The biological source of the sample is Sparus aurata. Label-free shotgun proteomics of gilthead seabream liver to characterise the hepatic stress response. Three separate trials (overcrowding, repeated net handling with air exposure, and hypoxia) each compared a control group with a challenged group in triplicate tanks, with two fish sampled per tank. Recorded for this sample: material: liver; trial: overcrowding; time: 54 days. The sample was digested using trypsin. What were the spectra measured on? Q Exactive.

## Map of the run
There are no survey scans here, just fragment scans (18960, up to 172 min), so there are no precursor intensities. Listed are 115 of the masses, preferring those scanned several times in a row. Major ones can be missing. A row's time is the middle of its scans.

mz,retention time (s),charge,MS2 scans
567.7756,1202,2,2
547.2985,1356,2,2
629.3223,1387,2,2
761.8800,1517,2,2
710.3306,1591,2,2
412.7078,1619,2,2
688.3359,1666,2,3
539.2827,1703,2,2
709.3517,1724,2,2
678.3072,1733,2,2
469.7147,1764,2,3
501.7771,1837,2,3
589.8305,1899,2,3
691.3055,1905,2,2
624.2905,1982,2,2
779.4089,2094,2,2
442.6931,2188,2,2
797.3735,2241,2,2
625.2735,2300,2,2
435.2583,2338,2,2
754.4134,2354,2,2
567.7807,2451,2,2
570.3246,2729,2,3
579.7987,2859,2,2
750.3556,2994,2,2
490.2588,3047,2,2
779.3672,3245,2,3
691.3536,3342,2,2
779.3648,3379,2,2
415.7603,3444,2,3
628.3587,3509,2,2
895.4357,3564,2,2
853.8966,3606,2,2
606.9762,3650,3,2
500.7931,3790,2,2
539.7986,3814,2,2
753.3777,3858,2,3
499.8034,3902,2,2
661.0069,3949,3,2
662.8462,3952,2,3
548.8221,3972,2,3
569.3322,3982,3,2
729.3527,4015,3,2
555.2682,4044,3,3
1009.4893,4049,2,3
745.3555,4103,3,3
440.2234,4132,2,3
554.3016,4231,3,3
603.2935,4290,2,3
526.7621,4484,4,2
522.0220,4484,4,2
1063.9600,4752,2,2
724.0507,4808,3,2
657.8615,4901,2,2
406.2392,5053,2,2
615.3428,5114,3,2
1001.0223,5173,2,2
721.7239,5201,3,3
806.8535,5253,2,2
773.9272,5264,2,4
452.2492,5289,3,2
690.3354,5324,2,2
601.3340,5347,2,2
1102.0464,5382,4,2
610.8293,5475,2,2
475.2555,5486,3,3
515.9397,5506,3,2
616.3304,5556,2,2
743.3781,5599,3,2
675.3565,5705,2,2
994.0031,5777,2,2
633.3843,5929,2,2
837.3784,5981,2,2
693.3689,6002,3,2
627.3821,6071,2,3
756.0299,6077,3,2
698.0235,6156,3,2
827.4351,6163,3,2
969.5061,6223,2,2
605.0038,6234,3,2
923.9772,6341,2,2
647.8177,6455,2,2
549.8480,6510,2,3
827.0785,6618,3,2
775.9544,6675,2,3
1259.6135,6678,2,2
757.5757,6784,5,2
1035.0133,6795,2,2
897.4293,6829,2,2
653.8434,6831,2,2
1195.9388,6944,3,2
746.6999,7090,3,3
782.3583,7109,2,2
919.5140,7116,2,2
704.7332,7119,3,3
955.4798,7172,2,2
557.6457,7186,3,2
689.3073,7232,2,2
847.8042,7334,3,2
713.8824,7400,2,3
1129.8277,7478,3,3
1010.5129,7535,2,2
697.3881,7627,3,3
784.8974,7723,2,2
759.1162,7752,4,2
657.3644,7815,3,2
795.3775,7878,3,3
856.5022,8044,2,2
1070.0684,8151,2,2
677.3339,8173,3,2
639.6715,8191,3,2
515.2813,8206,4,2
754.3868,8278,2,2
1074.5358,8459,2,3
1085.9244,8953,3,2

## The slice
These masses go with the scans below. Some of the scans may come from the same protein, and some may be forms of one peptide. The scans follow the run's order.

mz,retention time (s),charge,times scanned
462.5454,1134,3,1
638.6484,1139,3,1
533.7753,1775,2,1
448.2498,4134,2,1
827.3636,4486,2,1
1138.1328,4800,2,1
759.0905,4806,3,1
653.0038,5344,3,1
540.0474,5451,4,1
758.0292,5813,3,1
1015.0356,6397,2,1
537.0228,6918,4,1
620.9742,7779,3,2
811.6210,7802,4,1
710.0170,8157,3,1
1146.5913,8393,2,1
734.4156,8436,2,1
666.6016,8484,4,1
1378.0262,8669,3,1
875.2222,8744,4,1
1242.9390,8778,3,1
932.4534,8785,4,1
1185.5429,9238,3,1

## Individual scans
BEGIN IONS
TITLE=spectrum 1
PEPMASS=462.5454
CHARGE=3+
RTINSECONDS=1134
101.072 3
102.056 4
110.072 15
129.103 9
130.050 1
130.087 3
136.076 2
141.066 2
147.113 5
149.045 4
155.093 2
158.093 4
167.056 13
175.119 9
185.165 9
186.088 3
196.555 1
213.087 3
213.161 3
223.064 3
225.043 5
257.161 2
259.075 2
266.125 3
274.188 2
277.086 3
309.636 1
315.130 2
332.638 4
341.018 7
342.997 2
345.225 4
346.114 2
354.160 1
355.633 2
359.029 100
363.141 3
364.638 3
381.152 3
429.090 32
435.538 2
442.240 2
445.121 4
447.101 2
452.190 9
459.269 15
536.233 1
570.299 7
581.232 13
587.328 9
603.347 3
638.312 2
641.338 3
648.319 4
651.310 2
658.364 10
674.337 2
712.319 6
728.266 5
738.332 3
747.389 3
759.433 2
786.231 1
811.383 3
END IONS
Interpreted peaks: 101.07 (immonium Q); 102.06 (immonium E); 110.07 (immonium H); 158.09 (y1-NH3); 175.12 (y1); 257.16 (y2-NH3); 266.13 (b2); 274.19 (y2); 315.13 (internal QDA); 345.23 (y3); 355.63 (b6-H2O^2); 363.14 (b3-H2O); 364.64 (b6^2); 381.15 (b3); 442.24 (y4-NH3); 452.19 (b4); 459.27 (y4); 570.30 (y5-NH3); 581.23 (b5); 587.33 (y5); 641.34 (y6-NH3); 658.36 (y6); 728.27 (b6)
Hits: {"HQDAEM(+15.99)AQNAVR": 0.99}
Source protein: Catenin (cadherin-associated protein), beta 1 (CTNNB1, A0A671X4Y6)

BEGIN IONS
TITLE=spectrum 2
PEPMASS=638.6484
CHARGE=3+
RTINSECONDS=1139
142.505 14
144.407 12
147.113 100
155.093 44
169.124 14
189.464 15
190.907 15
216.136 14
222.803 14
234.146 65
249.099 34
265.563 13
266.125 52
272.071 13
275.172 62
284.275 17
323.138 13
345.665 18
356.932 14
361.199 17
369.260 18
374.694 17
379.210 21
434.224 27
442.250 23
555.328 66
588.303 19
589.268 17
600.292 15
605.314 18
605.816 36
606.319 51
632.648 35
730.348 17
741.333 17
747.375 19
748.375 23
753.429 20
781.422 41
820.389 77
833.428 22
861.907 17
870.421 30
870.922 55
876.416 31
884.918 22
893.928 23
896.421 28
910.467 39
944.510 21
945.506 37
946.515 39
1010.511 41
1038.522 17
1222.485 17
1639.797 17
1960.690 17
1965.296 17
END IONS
Interpreted peaks: 147.11 (y1); 275.17 (y3); 369.26 (b3); 555.33 (b5); 632.65 (prec-H2O^3); 730.35 (y8-NH3); 747.38 (y8); 753.43 (a7); 781.42 (b7); 820.39 (b15^2); 876.42 (y9); 910.47 (b8); 1038.52 (b9)
Hits: {"VIRGEPEEQEGSRGDGAK": 0.90}
Source protein: La ribonucleoprotein 1, translational regulator (LARP1, A0A671Y6Q2)

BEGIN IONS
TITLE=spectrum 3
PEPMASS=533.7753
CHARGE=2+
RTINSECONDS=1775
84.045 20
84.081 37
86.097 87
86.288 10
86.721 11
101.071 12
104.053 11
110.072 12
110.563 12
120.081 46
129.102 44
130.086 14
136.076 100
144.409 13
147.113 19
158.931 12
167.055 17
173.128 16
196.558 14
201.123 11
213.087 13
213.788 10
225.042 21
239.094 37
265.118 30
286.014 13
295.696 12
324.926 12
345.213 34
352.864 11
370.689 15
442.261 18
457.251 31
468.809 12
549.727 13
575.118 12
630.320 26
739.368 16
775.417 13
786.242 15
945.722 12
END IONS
Interpreted peaks: nothing assigned
Hits: no reliable match

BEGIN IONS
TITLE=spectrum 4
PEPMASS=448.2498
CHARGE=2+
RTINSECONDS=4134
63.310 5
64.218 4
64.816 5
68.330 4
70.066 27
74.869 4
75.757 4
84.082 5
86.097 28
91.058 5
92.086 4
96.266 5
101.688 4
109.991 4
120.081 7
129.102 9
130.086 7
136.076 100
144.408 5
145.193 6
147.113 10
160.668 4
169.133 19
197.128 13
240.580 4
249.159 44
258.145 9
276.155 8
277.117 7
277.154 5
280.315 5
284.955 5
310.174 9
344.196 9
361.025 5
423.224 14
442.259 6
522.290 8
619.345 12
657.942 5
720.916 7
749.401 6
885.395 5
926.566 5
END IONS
Interpreted peaks: 70.07 (immonium P); 84.08 (immonium K-NH3); 86.10 (immonium L/I); 120.08 (immonium F); 129.10 (y1-H2O); 130.09 (y1-NH3); 136.08 (immonium Y); 147.11 (y1); 169.13 (internal PV-CO); 197.13 (internal PV); 249.16 (a2); 258.15 (y2-H2O); 276.16 (y2); 277.12 (internal FE); 277.15 (b2); 310.17 (y5^2); 344.20 (internal PVF); 423.22 (y3); 522.29 (y4); 619.35 (y5)
Hits: {"YLPVFEK": 0.99}
Source protein: Glutathione S-transferase (LOC115596412, A0A671YM61)

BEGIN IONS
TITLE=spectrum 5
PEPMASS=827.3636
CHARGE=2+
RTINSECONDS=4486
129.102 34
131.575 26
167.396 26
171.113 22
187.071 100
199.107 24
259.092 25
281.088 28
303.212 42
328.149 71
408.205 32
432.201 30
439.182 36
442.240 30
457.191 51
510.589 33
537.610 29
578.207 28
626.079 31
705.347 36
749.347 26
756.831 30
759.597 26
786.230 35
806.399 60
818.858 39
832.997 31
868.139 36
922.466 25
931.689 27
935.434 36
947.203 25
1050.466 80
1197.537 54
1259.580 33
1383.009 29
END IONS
Interpreted peaks: 129.10 (y1-H2O); 171.11 (a2); 187.07 (internal GE); 199.11 (b2); 259.09 (internal EE); 303.21 (y2); 328.15 (b3); 439.18 (b4-H2O); 457.19 (b4); 705.35 (y6); 756.83 (y13^2); 806.40 (y7); 818.86 (prec-NH3^2); 935.43 (y8); 1050.47 (y9); 1197.54 (y10)
Hits: {"(+27.99)-LGEEFDETTADDRK": 0.90}
Source protein: Cellular retinoic acid-binding protein 1 (H-FABP, M9P0N9)

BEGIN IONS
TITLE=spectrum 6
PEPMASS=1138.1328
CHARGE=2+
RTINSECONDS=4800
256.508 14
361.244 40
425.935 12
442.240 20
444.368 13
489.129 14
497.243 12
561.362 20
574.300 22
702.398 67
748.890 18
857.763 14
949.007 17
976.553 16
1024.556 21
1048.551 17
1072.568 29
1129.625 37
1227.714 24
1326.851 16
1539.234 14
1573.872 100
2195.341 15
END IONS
Interpreted peaks: 361.24 (y3); 561.36 (y5); 574.30 (b6); 702.40 (b7); 949.01 (b19-H2O^2); 1024.56 (y20^2); 1048.55 (y10); 1129.63 (prec-NH3^2); 1227.71 (b12); 1573.87 (y15)
Hits: {"KVGGMTKPTTLISVEGDTVTLK": 0.90}
Source protein: Cellular retinoic acid-binding protein 1 (H-FABP, M9P0N9)

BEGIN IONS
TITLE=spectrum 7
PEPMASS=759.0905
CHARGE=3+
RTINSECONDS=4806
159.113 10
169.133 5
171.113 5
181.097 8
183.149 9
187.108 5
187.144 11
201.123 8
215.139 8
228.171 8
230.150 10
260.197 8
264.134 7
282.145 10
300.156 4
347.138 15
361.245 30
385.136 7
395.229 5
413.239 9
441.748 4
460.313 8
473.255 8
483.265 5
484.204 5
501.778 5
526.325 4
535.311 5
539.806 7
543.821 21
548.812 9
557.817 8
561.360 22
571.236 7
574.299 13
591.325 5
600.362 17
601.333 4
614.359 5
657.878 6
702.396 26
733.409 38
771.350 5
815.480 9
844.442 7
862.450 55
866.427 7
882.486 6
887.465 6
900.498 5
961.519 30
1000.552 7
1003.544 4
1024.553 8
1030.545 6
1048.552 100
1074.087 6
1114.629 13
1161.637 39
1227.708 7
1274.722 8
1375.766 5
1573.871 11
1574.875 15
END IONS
Same neutral mass as scan 6, in a different charge state and at about the same time. Recurring here: scan 6's b6, b7, b12, y3, y5, y10, y15 and y20^2.
Interpreted peaks: 159.11 (internal SV-CO); 187.11 (internal SV); 187.14 (internal TL-CO); 201.12 (internal IS); 215.14 (internal TL); 228.17 (b2); 230.15 (internal TK); 260.20 (y2); 282.15 (internal PTT-H2O); 300.16 (internal PTT); 347.14 (internal GGMT); 361.25 (y3); 413.24 (internal PTTL); 441.75 (b9-H2O^2); 460.31 (y4); 473.26 (b5); 526.33 (internal PTTLI); 548.81 (b11-H2O^2); 557.82 (b11^2); 561.36 (y5); 574.30 (b6); 614.36 (b12^2); 657.88 (b13^2); 702.40 (b7); 733.41 (y7); 844.44 (y8-H2O); 862.45 (y8); 882.49 (b9-H2O); 900.50 (b9); 961.52 (y9); 1024.55 (y20^2); 1030.55 (y10-H2O); 1048.55 (y10); 1074.09 (y21^2); 1114.63 (b11); 1161.64 (y11); 1227.71 (b12); 1274.72 (y12); 1375.77 (y13); 1573.87 (y15); 1574.88 (y15 13C)
Hits: {"KVGGMTKPTTLISVEGDTVTLK": 0.99}
Source protein: Cellular retinoic acid-binding protein 1 (H-FABP, M9P0N9)

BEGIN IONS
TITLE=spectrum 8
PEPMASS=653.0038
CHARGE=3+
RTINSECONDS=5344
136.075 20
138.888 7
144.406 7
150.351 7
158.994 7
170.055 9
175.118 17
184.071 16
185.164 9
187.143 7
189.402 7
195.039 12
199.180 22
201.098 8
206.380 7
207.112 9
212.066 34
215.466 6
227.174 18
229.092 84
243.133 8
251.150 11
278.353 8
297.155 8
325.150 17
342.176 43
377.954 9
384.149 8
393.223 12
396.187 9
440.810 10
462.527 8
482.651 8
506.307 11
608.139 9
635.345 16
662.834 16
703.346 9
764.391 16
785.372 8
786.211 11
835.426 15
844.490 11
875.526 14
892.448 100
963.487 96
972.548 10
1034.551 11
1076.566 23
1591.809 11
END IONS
Interpreted peaks: nothing assigned
Hits: no peptide assigned

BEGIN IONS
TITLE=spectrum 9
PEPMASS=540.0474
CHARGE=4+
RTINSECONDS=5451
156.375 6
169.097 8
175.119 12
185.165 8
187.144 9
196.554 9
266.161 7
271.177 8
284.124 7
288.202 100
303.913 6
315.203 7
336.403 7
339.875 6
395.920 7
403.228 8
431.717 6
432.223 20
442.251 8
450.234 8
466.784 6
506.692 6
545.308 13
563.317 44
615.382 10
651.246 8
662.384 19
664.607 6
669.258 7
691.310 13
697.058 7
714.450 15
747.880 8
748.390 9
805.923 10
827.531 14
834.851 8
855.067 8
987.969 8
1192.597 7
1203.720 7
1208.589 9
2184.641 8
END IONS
Interpreted peaks: 169.10 (b2-NH3); 175.12 (y1); 271.18 (y2-NH3); 288.20 (y2); 403.23 (y3); 432.22 (b4-H2O); 450.23 (b4); 545.31 (b5-H2O); 563.32 (b5); 615.38 (y5); 662.38 (b6); 714.45 (y6); 748.39 (y14^2); 827.53 (y7)
Hits: {"KGYTLVSGGTDNHLVLVDLR": 0.90}
Source protein: Serine hydroxymethyltransferase (SHMT2, A0A671VP96)

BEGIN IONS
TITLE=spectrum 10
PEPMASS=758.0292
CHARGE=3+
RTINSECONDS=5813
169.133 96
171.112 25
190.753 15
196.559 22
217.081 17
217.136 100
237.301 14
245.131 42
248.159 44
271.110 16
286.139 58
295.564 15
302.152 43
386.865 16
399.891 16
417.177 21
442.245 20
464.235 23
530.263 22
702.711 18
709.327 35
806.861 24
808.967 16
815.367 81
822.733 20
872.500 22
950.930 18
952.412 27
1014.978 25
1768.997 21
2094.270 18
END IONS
Interpreted peaks: 171.11 (internal GL); 217.08 (internal TD); 217.14 (a2); 245.13 (b2); 248.16 (y2); 286.14 (internal GLD); 302.15 (b3); 417.18 (internal MGLD); 464.24 (y4); 530.26 (b5); 709.33 (y13^2); 806.86 (y15-NH3^2); 952.41 (y8)
Hits: {"IMGLDLPDGGHLTHGYMTDTK": 0.90}
Source protein: Serine hydroxymethyltransferase (SHMT2, A0A671VP96)

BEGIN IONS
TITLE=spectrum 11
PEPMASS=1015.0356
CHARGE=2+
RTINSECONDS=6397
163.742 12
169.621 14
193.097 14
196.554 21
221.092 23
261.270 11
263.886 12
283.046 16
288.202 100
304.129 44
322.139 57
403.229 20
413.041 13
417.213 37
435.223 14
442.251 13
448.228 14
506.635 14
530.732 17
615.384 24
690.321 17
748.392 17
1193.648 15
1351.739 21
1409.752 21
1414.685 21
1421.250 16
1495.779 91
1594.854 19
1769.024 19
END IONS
Against scan 9, this peptide measures about 128.10 Da lighter. Recurring here: that scan's y2, y3, y5 and y14^2. Moved by the same mass: scan 9's b4 to 322.14 (b3 here), b5 to 435.22 (b4 here).
Interpreted peaks: 193.10 (a2); 221.09 (b2); 288.20 (y2); 304.13 (b3-H2O); 322.14 (b3); 403.23 (y3); 417.21 (b4-H2O); 435.22 (b4); 615.38 (y5); 748.39 (y14^2); 1193.65 (y10); 1351.74 (y12); 1414.69 (b14); 1495.78 (y14); 1594.85 (y15)
Hits: {"GYTLVSGGTDNHLVLVDLR": 0.99}
Source protein: Serine hydroxymethyltransferase (SHMT2, A0A671VP96)

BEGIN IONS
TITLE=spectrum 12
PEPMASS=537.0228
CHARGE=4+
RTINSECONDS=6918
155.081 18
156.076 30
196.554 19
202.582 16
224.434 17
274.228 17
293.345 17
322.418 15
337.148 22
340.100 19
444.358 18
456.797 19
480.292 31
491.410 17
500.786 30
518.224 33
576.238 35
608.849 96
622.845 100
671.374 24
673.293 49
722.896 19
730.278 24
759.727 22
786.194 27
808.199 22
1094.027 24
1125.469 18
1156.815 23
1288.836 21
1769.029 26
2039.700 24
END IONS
Interpreted peaks: 156.08 (y1); 337.15 (y6^2); 500.79 (b8^2); 518.22 (internal PGFTD); 576.24 (y5); 622.85 (b10^2); 671.37 (b11^2); 673.29 (y6)
Hits: {"QRVELFARPFPMPGFTDH": 0.90}
Source protein: Serine hydroxymethyltransferase (SHMT2, A0A671VP96)

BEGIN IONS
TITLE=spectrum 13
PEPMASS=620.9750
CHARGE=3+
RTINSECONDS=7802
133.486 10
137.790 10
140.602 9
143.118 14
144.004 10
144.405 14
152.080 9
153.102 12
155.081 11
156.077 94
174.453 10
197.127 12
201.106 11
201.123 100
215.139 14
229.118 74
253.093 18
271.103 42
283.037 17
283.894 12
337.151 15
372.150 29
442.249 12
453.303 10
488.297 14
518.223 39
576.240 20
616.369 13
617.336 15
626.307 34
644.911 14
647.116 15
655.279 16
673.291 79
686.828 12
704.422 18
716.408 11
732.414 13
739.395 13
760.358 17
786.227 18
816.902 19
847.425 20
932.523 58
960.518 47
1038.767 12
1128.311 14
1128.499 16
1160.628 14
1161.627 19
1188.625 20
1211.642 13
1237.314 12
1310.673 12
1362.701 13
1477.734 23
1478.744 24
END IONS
Compared with scan 12, this peptide measures about 284.16 Da lighter. The peaks in common include scan 12's y1, y5, y6 and y6^2.
Interpreted peaks: 155.08 (internal PG); 156.08 (y1); 201.12 (a2); 229.12 (b2); 253.09 (y2-H2O); 271.10 (y2); 337.15 (y6^2); 372.15 (y3); 488.30 (internal LFAR); 518.22 (internal PGFTD); 576.24 (y5); 655.28 (y6-H2O); 673.29 (y6); 686.83 (y12^2); 716.41 (b6); 760.36 (y13^2); 816.90 (y14^2); 960.52 (b8); 1160.63 (a10); 1161.63 (a10 13C); 1188.63 (b10)
Hits: {"VELFARPFPMPGFTDH": 0.99}
Source protein: Serine hydroxymethyltransferase (SHMT2, A0A671VP96)

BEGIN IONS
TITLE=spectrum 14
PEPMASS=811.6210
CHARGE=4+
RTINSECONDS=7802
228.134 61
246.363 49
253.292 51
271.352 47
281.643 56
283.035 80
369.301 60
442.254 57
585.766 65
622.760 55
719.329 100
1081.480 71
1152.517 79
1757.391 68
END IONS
Interpreted peaks: 228.13 (b2); 719.33 (y5); 1081.48 (y8); 1152.52 (y9)
Hits: {"NINPDVSFETHNYNITTMANFTHFMER": 0.60}
Source protein: Ubiquitin-like modifier-activating enzyme 5 (UBA5, A0A671VZY5), if the peptide is right

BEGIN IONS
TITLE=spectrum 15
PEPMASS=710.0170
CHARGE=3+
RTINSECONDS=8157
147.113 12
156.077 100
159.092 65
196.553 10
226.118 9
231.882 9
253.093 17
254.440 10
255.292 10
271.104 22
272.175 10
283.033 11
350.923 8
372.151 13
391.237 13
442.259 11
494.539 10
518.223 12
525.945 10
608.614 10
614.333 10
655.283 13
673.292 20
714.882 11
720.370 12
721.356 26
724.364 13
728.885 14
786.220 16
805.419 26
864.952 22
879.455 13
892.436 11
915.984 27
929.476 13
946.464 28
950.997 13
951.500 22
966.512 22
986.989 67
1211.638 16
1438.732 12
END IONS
Relative to scan 12, the neutral mass is about 17.03 Da lighter. The peaks in common include that scan's y1 and y6. Shifted by that mass, divided by the ion's charge: scan 12's b10^2 to 614.33.
Interpreted peaks: 156.08 (y1); 253.09 (y2-H2O); 271.10 (y2); 372.15 (y3); 518.22 (internal PGFTD); 614.33 (b10^2); 655.28 (y6-H2O); 673.29 (y6); 805.42 (b14^2); 929.48 (b16^2); 966.51 (b8-NH3); 986.99 (b17^2); 1438.73 (b12-NH3)
Hits: {"(-17.03)-QRVELFARPFPMPGFTDH": 0.90}
Source protein: Serine hydroxymethyltransferase (SHMT2, A0A671VP96)

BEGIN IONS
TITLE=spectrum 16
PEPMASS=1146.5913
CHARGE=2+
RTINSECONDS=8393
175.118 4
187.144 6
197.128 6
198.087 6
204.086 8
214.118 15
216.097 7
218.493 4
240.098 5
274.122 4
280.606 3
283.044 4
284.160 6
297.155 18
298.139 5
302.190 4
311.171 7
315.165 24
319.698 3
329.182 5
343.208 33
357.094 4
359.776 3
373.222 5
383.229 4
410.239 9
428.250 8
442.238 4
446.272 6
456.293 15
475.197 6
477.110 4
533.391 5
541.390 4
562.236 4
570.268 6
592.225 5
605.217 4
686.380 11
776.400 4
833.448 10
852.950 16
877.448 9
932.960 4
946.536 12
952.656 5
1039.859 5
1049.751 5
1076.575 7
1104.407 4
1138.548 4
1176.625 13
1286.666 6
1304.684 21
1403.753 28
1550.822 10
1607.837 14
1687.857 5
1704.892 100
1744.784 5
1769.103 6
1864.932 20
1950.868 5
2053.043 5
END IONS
Interpreted peaks: 175.12 (y1); 198.09 (internal NT-H2O); 214.12 (b2); 216.10 (internal NT); 274.12 (internal LC(+57.02)); 297.16 (b3-H2O); 298.14 (b3-NH3); 311.17 (internal NTL-H2O); 315.17 (b3); 329.18 (internal NTL); 343.21 (y3); 410.24 (b4-H2O); 428.25 (b4); 456.29 (y4); 570.27 (b5-H2O); 686.38 (y6); 833.45 (y7); 852.95 (y15^2); 932.96 (y16^2); 946.54 (y8); 1176.63 (y10); 1286.67 (y11-H2O); 1304.68 (y11); 1403.75 (y12); 1550.82 (y13); 1607.84 (y14); 1687.86 (y15-NH3); 1704.89 (y15); 1864.93 (y16)
Hits: {"VNTLC(+57.02)PGFVQTELFTEIPAR": 0.99}
Source protein: 15-hydroxyprostaglandin dehydrogenase [NAD(+)] (zgc:56585, A0A671YDM0)

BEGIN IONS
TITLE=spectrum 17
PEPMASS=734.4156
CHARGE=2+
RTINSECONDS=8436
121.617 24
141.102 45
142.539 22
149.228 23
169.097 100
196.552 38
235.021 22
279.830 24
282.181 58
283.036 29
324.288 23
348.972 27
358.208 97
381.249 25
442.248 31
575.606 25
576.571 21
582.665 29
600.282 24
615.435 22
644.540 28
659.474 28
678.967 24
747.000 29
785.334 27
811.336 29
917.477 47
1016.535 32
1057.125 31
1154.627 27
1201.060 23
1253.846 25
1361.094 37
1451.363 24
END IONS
Interpreted peaks: 358.21 (y3); 917.48 (y8); 1016.54 (y9)
Hits: {"GIPALVSMLDIPNK": 0.60}
Source protein: Catenin delta 1 (CTNND1, A0A671YXH2), if the peptide is right

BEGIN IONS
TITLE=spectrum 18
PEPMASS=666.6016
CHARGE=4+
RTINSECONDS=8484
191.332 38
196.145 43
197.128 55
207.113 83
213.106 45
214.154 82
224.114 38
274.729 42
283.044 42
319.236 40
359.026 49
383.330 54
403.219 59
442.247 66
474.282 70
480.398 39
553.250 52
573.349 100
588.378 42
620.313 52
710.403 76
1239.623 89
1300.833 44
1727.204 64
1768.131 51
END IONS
Interpreted peaks: 214.15 (a2); 403.22 (b7-H2O^2); 474.28 (y3); 573.35 (y4); 620.31 (y11^2); 710.40 (y5); 1239.62 (y11)
Hits: {"QLFSPLHALNFGVGGDATQHVLWR": 0.60}
Source protein: Platelet-activating factor acetylhydrolase IB subunit alpha1 (PAFAH1B3, A0A671WH66), if the peptide is right

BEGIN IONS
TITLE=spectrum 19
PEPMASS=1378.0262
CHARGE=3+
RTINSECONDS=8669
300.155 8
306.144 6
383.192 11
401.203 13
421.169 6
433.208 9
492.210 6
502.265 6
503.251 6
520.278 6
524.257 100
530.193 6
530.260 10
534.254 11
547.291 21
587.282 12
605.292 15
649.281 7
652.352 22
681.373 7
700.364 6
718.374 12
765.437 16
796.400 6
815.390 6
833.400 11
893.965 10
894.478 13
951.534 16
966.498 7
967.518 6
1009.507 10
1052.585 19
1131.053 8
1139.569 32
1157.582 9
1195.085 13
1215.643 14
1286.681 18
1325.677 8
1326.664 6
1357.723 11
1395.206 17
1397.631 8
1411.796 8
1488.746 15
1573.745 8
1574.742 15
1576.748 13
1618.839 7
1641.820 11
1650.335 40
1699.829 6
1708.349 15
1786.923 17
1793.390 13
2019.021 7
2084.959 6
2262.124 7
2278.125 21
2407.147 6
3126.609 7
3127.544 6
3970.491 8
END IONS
Interpreted peaks: 300.16 (b3); 306.14 (internal TFG); 383.19 (b4-H2O); 401.20 (b4); 421.17 (internal DTFG); 433.21 (internal FGLD); 492.21 (internal PYSGS); 524.26 (y4); 530.26 (b5-H2O); 587.28 (b6-H2O); 605.29 (b6); 652.35 (y5); 681.37 (internal PNLWGI); 700.36 (b7-H2O); 718.37 (b7); 765.44 (y6); 815.39 (b8-H2O); 833.40 (b8); 893.97 (y16^2); 951.53 (y8); 1009.51 (y19^2); 1052.59 (y9); 1131.05 (y21-NH3^2); 1139.57 (y21^2); 1157.58 (b11); 1195.09 (y22-NH3^2); 1215.64 (y10); 1286.68 (y11); 1357.72 (y12); 1395.21 (y26^2); 1618.84 (y14); 1641.82 (y30-NH3^2); 1650.34 (y30^2); 1786.92 (y16); 2278.13 (y21)
Hits: {"ALDTFGLDPNLWGINVQPYSGSPANFAAYTSVLKPHDR": 0.99}
Source protein: Serine hydroxymethyltransferase (SHMT2, A0A671VP96)

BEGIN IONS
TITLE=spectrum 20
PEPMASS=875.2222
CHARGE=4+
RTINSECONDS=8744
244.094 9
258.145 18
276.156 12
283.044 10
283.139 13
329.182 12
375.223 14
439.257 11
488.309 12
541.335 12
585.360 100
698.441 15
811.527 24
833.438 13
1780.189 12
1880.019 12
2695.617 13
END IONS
Interpreted peaks: 244.09 (internal NE); 258.15 (y2-H2O); 276.16 (y2); 283.14 (internal PQG); 329.18 (internal TNI); 375.22 (y3); 439.26 (internal PLVE); 488.31 (y4); 541.34 (b5); 585.36 (y5); 698.44 (y6); 811.53 (y7); 833.44 (b7)
Hits: {"IVTNIYEPQGIAFVNTHANFLTNELLPLVEK": 0.90}
Source protein: Inter-alpha-trypsin inhibitor heavy chain H3 (ITIH3, A0A671VC43)

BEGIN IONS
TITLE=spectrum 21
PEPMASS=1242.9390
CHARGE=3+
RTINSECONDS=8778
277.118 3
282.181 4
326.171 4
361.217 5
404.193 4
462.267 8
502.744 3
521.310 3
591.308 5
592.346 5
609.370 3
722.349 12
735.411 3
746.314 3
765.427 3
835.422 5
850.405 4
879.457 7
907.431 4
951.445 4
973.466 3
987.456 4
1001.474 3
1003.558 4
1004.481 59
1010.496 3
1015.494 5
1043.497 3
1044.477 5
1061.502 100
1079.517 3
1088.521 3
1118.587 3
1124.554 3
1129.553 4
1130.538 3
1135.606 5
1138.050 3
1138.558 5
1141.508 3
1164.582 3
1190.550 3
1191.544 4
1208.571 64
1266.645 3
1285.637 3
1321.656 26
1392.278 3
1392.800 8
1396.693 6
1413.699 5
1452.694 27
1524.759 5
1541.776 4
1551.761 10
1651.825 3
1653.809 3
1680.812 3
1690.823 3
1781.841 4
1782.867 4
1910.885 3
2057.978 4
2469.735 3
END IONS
Interpreted peaks: 277.12 (internal FE); 282.18 (internal PAL); 326.17 (internal PID); 361.22 (y3); 404.19 (internal FGAQ); 462.27 (y4); 502.74 (y9^2); 521.31 (b5-NH3); 591.31 (y5); 592.35 (b6-NH3); 609.37 (b6); 722.35 (y6); 735.41 (b8-H2O); 835.42 (b17^2); 850.41 (y7); 907.43 (y8); 973.47 (b19^2); 987.46 (y9-NH3); 1003.56 (b11-NH3); 1004.48 (y9); 1015.49 (b20-NH3^2); 1043.50 (y10-H2O); 1044.48 (y10-NH3); 1061.50 (y10); 1079.52 (b21-H2O^2); 1088.52 (b21^2); 1118.59 (b12-NH3); 1135.61 (b12); 1138.05 (b22^2); 1138.56 (b22^2 13C); 1190.55 (y11-H2O); 1191.54 (y11-NH3); 1208.57 (y11); 1266.65 (b13); 1321.66 (y12); 1396.69 (b14-NH3); 1452.69 (y13); 1524.76 (b16-NH3); 1541.78 (b16); 1551.76 (y14); 1651.83 (b17-H2O); 1680.81 (y15); 1781.84 (y16); 1910.89 (y17); 2057.98 (y18)
Hits: {"QKPALASGGPIDMFGAQFETEVMLFGPGQMETSVR": 0.99}
Source protein: 3-hydroxyanthranilate 3,4-dioxygenase (HAAO, A0A671V7P0)

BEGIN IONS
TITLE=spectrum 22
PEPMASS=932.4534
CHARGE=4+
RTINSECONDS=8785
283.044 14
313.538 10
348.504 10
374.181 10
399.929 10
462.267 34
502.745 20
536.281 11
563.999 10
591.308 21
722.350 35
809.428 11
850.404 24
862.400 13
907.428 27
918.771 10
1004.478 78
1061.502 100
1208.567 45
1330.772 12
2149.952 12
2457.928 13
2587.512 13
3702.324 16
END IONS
The same neutral mass as scan 21, at another charge and at about the same time. Shared peaks include that scan's y5, y6, y7, y8, y9, y9^2, y10 and y11.
Interpreted peaks: 462.27 (y4); 502.75 (y9^2); 591.31 (y5); 722.35 (y6); 850.40 (y7); 907.43 (y8); 1004.48 (y9); 1061.50 (y10); 1208.57 (y11)
Hits: {"QKPALASGGPIDMFGAQFETEVMLFGPGQMETSVR": 0.60}
Source protein: 3-hydroxyanthranilate 3,4-dioxygenase (HAAO, A0A671V7P0), if the peptide is right

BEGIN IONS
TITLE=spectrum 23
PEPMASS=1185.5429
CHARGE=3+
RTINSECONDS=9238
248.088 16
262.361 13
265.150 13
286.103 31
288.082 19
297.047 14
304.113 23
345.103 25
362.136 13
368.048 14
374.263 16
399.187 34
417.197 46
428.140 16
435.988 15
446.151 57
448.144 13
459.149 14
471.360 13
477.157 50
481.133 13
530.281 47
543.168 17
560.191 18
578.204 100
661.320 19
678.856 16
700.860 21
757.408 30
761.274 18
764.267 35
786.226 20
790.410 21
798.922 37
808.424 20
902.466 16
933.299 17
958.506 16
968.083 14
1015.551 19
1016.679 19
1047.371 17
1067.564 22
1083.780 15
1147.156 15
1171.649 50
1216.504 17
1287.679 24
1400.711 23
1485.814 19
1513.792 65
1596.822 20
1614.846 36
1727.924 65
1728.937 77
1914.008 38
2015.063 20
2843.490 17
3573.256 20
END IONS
Interpreted peaks: nothing assigned
Hits: no confident match

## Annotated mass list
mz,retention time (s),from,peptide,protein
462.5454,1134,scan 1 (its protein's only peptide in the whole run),HQDAEM(+15.99)AQNAVR,CTNNB1 (rests on one peptide)
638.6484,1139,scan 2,VIRGEPEEQEGSRGDGAK,LARP1
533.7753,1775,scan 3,unknown,-
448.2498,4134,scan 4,YLPVFEK,Glutathione S-transferase (A0A671YM61)
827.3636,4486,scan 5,(+27.99)-LGEEFDETTADDRK,H-FABP
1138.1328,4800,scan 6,KVGGMTKPTTLISVEGDTVTLK,H-FABP
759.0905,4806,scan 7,KVGGMTKPTTLISVEGDTVTLK,H-FABP
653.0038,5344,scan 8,unknown,-
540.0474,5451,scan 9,KGYTLVSGGTDNHLVLVDLR,SHMT2
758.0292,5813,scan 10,IMGLDLPDGGHLTHGYMTDTK,SHMT2
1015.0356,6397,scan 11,GYTLVSGGTDNHLVLVDLR,SHMT2
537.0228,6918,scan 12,QRVELFARPFPMPGFTDH,SHMT2
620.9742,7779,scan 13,VELFARPFPMPGFTDH,SHMT2
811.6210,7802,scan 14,NINPDVSFETHNYNITTMANFTHFMER (uncertain),"UBA5, if the peptide is right"
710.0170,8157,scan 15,(-17.03)-QRVELFARPFPMPGFTDH,SHMT2
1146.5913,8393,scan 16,VNTLC(+57.02)PGFVQTELFTEIPAR,15-hydroxyprostaglandin dehydrogenase [NAD(+)] (A0A671YDM0)
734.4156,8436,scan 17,GIPALVSMLDIPNK (uncertain),"CTNND1, if the peptide is right"
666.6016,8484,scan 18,QLFSPLHALNFGVGGDATQHVLWR (uncertain),"PAFAH1B3, if the peptide is right"
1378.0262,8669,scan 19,ALDTFGLDPNLWGINVQPYSGSPANFAAYTSVLKPHDR,SHMT2
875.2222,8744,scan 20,IVTNIYEPQGIAFVNTHANFLTNELLPLVEK,ITIH3
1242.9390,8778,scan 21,QKPALASGGPIDMFGAQFETEVMLFGPGQMETSVR,HAAO
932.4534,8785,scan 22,QKPALASGGPIDMFGAQFETEVMLFGPGQMETSVR (uncertain),"HAAO, if the peptide is right"
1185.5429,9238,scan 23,unknown,-

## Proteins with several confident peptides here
- Scans 5, 6 and 7: 2 peptides of Cellular retinoic acid-binding protein 1 (H-FABP, M9P0N9). These scans cover residues 32-53 and 67-80 of its 133 residues.
- Scans 9, 10, 11, 12, 13, 15 and 19: 6 peptides of Serine hydroxymethyltransferase (SHMT2, A0A671VP96). These scans cover residues 170-228, 414-433 and 533-550 of its 550 residues.